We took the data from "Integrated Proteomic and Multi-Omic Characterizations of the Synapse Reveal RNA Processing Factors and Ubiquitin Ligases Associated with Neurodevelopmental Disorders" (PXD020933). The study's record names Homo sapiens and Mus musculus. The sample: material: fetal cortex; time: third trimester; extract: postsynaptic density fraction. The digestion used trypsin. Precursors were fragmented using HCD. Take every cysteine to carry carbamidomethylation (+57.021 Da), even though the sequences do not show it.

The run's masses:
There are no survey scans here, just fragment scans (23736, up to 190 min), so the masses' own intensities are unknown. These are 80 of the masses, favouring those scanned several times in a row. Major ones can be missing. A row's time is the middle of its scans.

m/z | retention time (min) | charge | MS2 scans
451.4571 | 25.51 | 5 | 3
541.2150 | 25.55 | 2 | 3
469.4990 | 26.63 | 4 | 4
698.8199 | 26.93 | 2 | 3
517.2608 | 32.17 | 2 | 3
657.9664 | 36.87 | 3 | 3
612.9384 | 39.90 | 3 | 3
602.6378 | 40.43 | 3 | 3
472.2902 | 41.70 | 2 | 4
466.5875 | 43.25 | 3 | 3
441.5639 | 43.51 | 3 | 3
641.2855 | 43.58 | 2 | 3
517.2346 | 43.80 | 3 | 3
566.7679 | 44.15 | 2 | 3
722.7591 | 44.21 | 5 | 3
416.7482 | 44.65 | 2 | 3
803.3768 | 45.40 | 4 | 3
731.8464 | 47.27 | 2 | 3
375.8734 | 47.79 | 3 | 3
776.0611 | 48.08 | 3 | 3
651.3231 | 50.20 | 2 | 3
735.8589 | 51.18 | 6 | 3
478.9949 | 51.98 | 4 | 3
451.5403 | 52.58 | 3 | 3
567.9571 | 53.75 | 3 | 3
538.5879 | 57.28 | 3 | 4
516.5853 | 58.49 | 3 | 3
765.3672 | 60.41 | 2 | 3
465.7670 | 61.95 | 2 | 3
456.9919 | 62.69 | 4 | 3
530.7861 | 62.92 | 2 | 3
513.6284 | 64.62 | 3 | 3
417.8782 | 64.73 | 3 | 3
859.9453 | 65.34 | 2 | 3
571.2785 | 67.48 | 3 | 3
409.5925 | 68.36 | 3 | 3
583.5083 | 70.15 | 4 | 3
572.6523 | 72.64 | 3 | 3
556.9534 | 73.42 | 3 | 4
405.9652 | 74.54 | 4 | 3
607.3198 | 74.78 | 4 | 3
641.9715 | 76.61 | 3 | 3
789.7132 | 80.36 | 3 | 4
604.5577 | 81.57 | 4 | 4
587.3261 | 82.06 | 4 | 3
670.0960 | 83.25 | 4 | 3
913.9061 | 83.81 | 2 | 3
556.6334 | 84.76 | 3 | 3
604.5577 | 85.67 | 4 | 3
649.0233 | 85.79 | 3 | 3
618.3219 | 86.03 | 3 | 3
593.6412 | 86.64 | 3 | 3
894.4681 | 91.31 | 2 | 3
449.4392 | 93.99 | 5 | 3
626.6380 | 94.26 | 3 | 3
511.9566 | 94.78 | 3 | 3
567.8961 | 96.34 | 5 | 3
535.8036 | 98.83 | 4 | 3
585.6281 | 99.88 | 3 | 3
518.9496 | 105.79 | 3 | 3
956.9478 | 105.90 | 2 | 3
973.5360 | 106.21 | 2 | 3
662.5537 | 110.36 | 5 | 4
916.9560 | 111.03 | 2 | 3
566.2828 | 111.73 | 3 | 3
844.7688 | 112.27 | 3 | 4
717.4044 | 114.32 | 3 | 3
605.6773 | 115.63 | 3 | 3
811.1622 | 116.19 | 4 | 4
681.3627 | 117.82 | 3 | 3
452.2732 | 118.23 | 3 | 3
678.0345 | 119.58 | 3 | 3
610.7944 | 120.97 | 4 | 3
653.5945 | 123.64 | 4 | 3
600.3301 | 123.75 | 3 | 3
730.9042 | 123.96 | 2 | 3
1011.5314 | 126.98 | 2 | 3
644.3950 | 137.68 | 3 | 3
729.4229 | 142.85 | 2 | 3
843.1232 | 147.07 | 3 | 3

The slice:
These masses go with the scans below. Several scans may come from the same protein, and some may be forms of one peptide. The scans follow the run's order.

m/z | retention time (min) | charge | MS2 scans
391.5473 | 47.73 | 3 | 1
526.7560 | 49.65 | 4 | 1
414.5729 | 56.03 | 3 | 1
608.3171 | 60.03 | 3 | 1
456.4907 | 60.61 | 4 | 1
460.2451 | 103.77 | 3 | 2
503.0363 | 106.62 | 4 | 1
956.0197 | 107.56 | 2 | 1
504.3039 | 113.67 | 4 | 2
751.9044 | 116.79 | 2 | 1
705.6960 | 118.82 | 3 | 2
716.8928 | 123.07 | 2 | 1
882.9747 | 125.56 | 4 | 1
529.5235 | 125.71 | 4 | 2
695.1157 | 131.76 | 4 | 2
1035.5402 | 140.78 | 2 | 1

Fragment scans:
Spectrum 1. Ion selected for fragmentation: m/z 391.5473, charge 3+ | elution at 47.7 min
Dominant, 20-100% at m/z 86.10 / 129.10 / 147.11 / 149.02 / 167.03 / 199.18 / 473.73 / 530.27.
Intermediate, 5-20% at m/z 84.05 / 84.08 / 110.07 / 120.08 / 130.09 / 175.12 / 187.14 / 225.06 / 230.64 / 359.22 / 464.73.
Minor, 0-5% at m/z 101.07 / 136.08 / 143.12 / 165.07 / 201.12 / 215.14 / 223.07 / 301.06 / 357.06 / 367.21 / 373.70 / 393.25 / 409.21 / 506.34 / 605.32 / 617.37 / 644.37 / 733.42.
Peptide candidates: {"LLEELDRER": 0.98}
Source protein: Adenomatous polyposis coli protein 2 (APC2, O95996)
Assigned peaks: E-18 immonium = 84.05; L/I immonium = 86.10; y1 = 175.12; a2 = 199.18; y3(2+) = 230.64; y6(2+) = 409.21; y7-18(2+) = 464.73; y7(2+) = 473.73; y8(2+) = 530.27

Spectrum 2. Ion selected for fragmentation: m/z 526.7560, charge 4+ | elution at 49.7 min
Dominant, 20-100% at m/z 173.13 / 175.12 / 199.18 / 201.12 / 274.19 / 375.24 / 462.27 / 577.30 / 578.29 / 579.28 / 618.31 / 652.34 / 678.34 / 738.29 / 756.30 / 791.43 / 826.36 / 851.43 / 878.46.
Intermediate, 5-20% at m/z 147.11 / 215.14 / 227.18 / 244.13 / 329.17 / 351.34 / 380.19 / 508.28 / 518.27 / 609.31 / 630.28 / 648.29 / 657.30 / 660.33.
Peptide candidates: {"ELHTCDINDKSITDSTVR": 0.99}
Source protein: DBH-like monooxygenase protein 1 (MOXD1, Q6UVY6)
Assigned peaks: int. SI-28 = 173.13; y1 = 175.12; int. SI = 201.12; a2 = 215.14; int. DK = 244.13; y2 = 274.19; y3 = 375.24; b3 = 380.19; y4 = 462.27; y5 = 577.30; y11-18(2+) = 609.31; y11(2+) = 618.31; b11-18(2+) = 648.29; b11(2+) = 657.30; y6-18 = 660.33; y6 = 678.34; b6-18 = 738.29; b6 = 756.30; y7 = 791.43; y8 = 878.46

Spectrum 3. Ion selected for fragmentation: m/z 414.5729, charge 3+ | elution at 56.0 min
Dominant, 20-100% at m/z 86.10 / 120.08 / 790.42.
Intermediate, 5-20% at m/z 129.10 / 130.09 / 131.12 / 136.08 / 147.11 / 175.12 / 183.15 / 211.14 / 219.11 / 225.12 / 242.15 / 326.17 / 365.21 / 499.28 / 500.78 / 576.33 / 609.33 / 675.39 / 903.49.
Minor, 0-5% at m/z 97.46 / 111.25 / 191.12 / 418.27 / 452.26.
Peptide candidates: {"IQPLDVCIKR": 0.99}
Source protein: Pogo transposable element with ZNF domain (POGZ, Q7Z3K3)
Assigned peaks: L/I immonium = 86.10; y1 = 175.12; int. PL-28 = 183.15; int. PL = 211.14; b2-17 = 225.12; b2 = 242.15; int. PLD = 326.17; y7(2+) = 452.26; y8(2+) = 500.78; y4 = 576.33; y5 = 675.39; y6 = 790.42; y7 = 903.49

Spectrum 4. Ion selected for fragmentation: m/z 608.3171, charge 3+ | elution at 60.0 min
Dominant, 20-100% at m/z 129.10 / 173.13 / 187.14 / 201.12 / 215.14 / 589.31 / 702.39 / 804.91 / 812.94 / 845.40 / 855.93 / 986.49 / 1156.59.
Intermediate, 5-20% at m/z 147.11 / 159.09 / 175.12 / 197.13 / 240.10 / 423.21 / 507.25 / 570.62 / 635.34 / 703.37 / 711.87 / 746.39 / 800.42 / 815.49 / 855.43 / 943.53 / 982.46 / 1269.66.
Peptide candidates: {"ITADQALKHPWVCQR": 0.90}
Source protein: Calcium/calmodulin-dependent protein kinase type II subunit gamma (CAMK2G, Q13555)
Assigned peaks: W immonium = 159.09; y1 = 175.12; a2 = 187.14; b2-18 = 197.13; b2 = 215.14; y6(2+) = 423.21; y14(3+) = 570.62; y11(2+) = 711.87; y13(2+) = 804.91; y6 = 845.40; y14(2+) = 855.43; y7 = 982.46
Apparently also in the isolation window: TVAANVIGIGEPSRPSEK (3+), giving y1 = 147.11; b2 = 201.12; y6 = 703.37; y7 = 800.42; y9 = 986.49; y11 = 1156.59

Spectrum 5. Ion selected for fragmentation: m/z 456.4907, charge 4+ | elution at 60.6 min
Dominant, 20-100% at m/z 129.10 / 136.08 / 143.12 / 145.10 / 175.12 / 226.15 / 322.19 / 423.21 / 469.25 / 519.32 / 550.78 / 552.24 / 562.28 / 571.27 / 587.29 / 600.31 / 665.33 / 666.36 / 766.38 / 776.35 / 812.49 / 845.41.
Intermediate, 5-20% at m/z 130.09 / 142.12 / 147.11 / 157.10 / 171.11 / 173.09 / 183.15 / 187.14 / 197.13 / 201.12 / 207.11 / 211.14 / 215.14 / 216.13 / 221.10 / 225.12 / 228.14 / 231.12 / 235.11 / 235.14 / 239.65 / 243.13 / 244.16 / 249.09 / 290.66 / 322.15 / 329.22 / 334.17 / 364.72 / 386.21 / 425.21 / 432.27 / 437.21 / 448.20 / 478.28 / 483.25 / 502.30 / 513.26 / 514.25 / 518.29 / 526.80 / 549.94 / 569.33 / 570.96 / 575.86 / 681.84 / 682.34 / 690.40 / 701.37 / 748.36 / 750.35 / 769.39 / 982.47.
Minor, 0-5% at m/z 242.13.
Same neutral mass as scan 4, in a different charge state. Recurring here: scan 4's b2, y1, y6, y6(2+) and y7.
Peptide candidates: {"ITADQALKHPWVCQR": 0.90}
Source protein: Calcium/calmodulin-dependent protein kinase type II subunit gamma (CAMK2G, Q13555)
Assigned peaks: y1 = 175.12; a2 = 187.14; b2-18 = 197.13; b2 = 215.14; y6(2+) = 423.21; y12(3+) = 513.26; y4 = 562.28; y5 = 748.36; y12(2+) = 769.39; y6 = 845.41; y7 = 982.47

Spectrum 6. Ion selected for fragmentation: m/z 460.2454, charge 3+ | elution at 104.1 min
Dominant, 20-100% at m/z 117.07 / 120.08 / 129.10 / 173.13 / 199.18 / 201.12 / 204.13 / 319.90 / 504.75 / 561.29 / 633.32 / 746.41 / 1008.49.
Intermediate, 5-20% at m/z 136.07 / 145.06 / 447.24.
Peptide candidates: {"GSLLDFLKEGDGK": 0.99}
Source protein: Tyrosine-protein kinase Yes (YES1, P07947)
Assigned peaks: a2 = 117.07; F immonium = 120.08; y1-18 = 129.10; b2 = 145.06; int. SL-28 = 173.13; int. SL = 201.12; y2 = 204.13; y8(2+) = 447.24; y9(2+) = 504.75; y10(2+) = 561.29; b6 = 633.32; b7 = 746.41; y9 = 1008.49

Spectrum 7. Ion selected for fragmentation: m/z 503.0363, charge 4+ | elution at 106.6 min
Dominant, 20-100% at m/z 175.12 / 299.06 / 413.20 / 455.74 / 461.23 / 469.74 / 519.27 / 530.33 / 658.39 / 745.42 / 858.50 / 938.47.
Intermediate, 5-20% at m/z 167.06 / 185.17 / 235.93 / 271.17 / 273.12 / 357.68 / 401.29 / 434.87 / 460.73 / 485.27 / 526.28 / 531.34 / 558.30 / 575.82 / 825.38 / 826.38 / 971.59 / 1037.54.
Peptide candidates: {"NPRYGNHVVLLLKMQAR": 0.85}
Source protein: Muellerian-inhibiting factor (Amh, P27106, Mus musculus)
Assigned peaks: y1 = 175.12; b8-18(2+) = 460.73; b8-17(2+) = 461.23; b8(2+) = 469.74; b9(2+) = 519.27; b10(2+) = 575.82; b8 = 938.47; b9 = 1037.54

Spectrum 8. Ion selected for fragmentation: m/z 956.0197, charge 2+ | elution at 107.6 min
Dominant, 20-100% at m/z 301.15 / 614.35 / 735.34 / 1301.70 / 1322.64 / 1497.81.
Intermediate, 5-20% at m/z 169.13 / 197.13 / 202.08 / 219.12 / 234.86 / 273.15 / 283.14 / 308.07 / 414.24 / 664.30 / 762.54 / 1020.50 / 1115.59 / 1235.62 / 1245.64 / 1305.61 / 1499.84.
Peptide candidates: {"NSVLPVSVTSEALPQELK": 0.90}
Source protein: Isoform 2 of LIM domain only protein 7 (LMO7, Q8WWI1-2)
Assigned peaks: int. PV-28 = 169.13; int. PV = 197.13; b2 = 202.08; a3 = 273.15; b3-18 = 283.14; b3 = 301.15; b4 = 414.24; y5 = 614.35; y10 = 1115.59; y12 = 1301.70; y14 = 1497.81

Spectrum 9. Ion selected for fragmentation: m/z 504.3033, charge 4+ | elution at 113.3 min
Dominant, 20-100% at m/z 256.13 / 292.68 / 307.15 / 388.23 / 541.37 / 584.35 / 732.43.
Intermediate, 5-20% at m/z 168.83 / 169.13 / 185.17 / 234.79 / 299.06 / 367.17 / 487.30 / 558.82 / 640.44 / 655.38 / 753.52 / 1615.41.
Peptide candidates: {"KEGLSFNKLVLSLPVNVR as its M+1 isotope": 0.60}
Source protein: DBH-like monooxygenase protein 1 (MOXD1, Q6UVY6), if the peptide is right
Assigned peaks: y5(2+) = 292.68; y3 = 388.23; y4 = 487.30; b10(2+) = 558.82; y5 = 584.35

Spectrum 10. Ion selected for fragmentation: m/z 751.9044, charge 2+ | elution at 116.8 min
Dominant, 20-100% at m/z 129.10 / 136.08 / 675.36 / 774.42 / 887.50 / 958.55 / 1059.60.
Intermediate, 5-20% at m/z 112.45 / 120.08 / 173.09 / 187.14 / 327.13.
Peptide candidates: {"EAGSVTALVQCVLR": 0.90}
Source protein: Adenomatous polyposis coli protein 2 (APC2, O95996)
Assigned peaks: a2 = 173.09; b4-18 = 327.13; y5 = 675.36; y6 = 774.42; y7 = 887.50; y8 = 958.55; y9 = 1059.60

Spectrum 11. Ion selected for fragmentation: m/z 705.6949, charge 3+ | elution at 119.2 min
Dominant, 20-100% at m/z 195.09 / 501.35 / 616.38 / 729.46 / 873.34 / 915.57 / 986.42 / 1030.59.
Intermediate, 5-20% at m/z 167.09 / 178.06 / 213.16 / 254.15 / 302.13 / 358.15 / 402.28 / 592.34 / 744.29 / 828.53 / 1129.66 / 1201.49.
Peptide candidates: {"GHYT[+27.9949]EGAELVDSVLDVVRK": 0.85}
Source protein: Tubulin beta chain (TUBB, P07437) (or a close relative)
Assigned peaks: a2 = 167.09; b2 = 195.09; int. LV = 213.16; int. VDS = 302.13; b3 = 358.15; y3 = 402.28; y4 = 501.35; y5 = 616.38; y6 = 729.46; b7 = 744.29; y7 = 828.53; b8 = 873.34; y8 = 915.57; b9 = 986.42; y9 = 1030.59; y10 = 1129.66

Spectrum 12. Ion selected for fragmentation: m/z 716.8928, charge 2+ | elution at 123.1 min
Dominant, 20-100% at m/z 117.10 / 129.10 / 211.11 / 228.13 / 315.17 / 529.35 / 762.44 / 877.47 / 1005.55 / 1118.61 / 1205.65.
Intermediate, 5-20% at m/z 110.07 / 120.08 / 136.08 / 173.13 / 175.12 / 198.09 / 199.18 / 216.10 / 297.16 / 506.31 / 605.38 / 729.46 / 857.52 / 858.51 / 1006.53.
Peptide candidates: {"VQSLTEELLCLK": 0.45, "VQSLHAPPPSMIR": 0.15}
Assigned peaks under the best match: y1-18 = 129.10; int. QS-18 = 198.09; b2-17 = 211.11; int. QS = 216.10; b2 = 228.13; b3-18 = 297.16; b3 = 315.17; y9 = 1118.61; y10 = 1205.65

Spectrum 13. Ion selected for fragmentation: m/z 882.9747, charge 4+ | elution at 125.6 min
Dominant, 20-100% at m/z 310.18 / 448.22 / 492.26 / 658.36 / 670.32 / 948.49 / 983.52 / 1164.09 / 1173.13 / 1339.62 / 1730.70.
Peptide candidates: {"LKTGQFCLPVSLEKPPQAYSVLSPEVPLPGM[+15.9949]K as its M+2 isotope": 0.60}
Source protein: Dedicator of cytokinesis protein 7 (DOCK7, Q96N67), if the peptide is right
Assigned peaks: y4 = 448.22; y9(2+) = 492.26; y6 = 658.36; b8 = 948.49; y9 = 983.52; b21-17(2+) = 1164.09

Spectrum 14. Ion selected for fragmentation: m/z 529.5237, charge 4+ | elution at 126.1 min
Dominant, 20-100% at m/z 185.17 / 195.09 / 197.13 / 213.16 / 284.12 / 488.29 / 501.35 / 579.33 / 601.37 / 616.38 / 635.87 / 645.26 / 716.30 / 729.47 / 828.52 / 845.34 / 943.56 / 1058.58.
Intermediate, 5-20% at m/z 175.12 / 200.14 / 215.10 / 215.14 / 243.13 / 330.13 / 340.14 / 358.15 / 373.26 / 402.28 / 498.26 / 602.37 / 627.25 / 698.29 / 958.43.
Same neutral mass as scan 11, at another charge, but 7 min later. A modification may sit on another residue here, which would move the fragments between the two sites. Recurring here: that scan's b2, b3, y3, y4, y5, y6 and y7.
Peptide candidates: {"GHYTEGAELVDS[+27.9949]VLDVVRK": 0.90}
Source protein: Tubulin beta chain (TUBB, P07437) (or a close relative)
Assigned peaks: int. LV-28 = 185.17; b2 = 195.09; int. LV = 213.16; int. VD = 215.10; int. EL-28 = 215.14; int. EL = 243.13; int. VDS[+27.9949] = 330.13; b3-18 = 340.14; b3 = 358.15; y3 = 402.28; y4 = 501.35; y10(2+) = 579.33; y5 = 616.38; b6-18 = 627.25; y11(2+) = 635.87; b6 = 645.26; b7-18 = 698.29; b7 = 716.30; y6 = 729.47; y7 = 828.52; b8 = 845.34; y8 = 943.56; b9 = 958.43; y9 = 1058.58

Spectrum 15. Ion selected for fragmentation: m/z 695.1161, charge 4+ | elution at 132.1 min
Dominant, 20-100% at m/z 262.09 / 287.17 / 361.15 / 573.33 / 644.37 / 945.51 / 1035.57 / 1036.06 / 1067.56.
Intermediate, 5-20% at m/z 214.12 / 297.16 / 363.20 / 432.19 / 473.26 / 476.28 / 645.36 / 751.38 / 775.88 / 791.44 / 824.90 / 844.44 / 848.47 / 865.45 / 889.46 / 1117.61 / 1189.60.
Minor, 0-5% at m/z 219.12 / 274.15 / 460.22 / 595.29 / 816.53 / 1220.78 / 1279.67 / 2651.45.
Peptide candidates: {"LAVNM[+15.9949]VPFPRLHFFM[+15.9949]PGFAPLTSR": 0.90}
Source protein: Tubulin beta chain (TUBB, P07437) (or a close relative)
Assigned peaks: int. VN = 214.12; int. NM[+15.9949] = 262.09; y5(2+) = 287.17; int. VNM[+15.9949] = 361.15; y3 = 363.20; int. AVNM[+15.9949] = 432.19; int. VNM[+15.9949]V = 460.22; y9(2+) = 473.26; y4 = 476.28; y5 = 573.33; y6 = 644.37; y7 = 791.44; y9 = 945.51

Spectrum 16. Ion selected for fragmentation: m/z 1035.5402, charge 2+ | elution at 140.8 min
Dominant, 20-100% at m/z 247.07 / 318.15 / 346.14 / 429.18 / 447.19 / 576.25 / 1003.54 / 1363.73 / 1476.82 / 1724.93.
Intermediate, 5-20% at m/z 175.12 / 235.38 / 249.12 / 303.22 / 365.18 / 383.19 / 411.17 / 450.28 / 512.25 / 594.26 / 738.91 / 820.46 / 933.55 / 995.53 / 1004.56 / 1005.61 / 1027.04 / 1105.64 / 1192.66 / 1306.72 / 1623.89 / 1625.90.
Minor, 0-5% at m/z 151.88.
Peptide candidates: {"[+27.9949]-M[+15.9949]AVTFIGNSTAIQELFKR": 0.90}
Source protein: Tubulin beta chain (TUBB, P07437)
Assigned peaks: y1 = 175.12; b2 = 247.07; int. TF = 249.12; y2 = 303.22; a3 = 318.15; b3 = 346.14; b4-64 = 383.19; b4-18 = 429.18; b4 = 447.19; y3 = 450.28; b5-18 = 576.25; b5 = 594.26; y13(2+) = 738.91; y6 = 820.46; y7 = 933.55; p-64(2+) = 1003.54; y9 = 1105.64; y10 = 1192.66; y11 = 1306.72; y12 = 1363.73; y13 = 1476.82; y14 = 1623.89; y15 = 1724.93

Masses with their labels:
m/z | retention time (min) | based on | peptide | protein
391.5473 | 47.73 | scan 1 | LLEELDRER | APC2
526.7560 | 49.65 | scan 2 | ELHTCDINDKSITDSTVR | MOXD1
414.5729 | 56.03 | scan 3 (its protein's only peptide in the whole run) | IQPLDVCIKR | POGZ (rests on one peptide)
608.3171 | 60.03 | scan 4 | ITADQALKHPWVCQR | CAMK2G
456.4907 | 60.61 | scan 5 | ITADQALKHPWVCQR | CAMK2G
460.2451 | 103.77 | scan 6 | GSLLDFLKEGDGK | YES1
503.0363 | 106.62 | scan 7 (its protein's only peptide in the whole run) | NPRYGNHVVLLLKMQAR | Amh (rests on one peptide)
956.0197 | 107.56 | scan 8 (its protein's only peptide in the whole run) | NSVLPVSVTSEALPQELK | LMO7 (rests on one peptide)
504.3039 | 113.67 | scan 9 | KEGLSFNKLVLSLPVNVR as its M+1 isotope (uncertain) | MOXD1, if the peptide is right
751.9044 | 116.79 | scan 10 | EAGSVTALVQCVLR | APC2
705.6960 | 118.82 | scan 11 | GHYT[+27.9949]EGAELVDSVLDVVRK | TUBB (or a close relative)
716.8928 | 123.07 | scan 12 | VQSLTEELLCLK (only a guess) | -
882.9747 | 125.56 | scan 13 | LKTGQFCLPVSLEKPPQAYSVLSPEVPLPGM[+15.9949]K as its M+2 isotope (uncertain) | DOCK7, if the peptide is right
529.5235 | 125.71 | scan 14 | GHYTEGAELVDS[+27.9949]VLDVVRK | TUBB (or a close relative)
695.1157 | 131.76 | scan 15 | LAVNM[+15.9949]VPFPRLHFFM[+15.9949]PGFAPLTSR | TUBB (or a close relative)
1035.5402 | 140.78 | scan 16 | [+27.9949]-M[+15.9949]AVTFIGNSTAIQELFKR | TUBB

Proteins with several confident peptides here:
- Scans 1 and 10: 2 peptides of Adenomatous polyposis coli protein 2 (APC2, O95996). These scans cover residues 130-138 and 530-543 of its 2303 residues.
- Scans 11, 14, 15 and 16: 3 peptides of Tubulin beta chain (TUBB, P07437). These scans cover residues 104-122, 253-276 and 363-380 of its 444 residues. 2 of the peptides could also come from a close relative.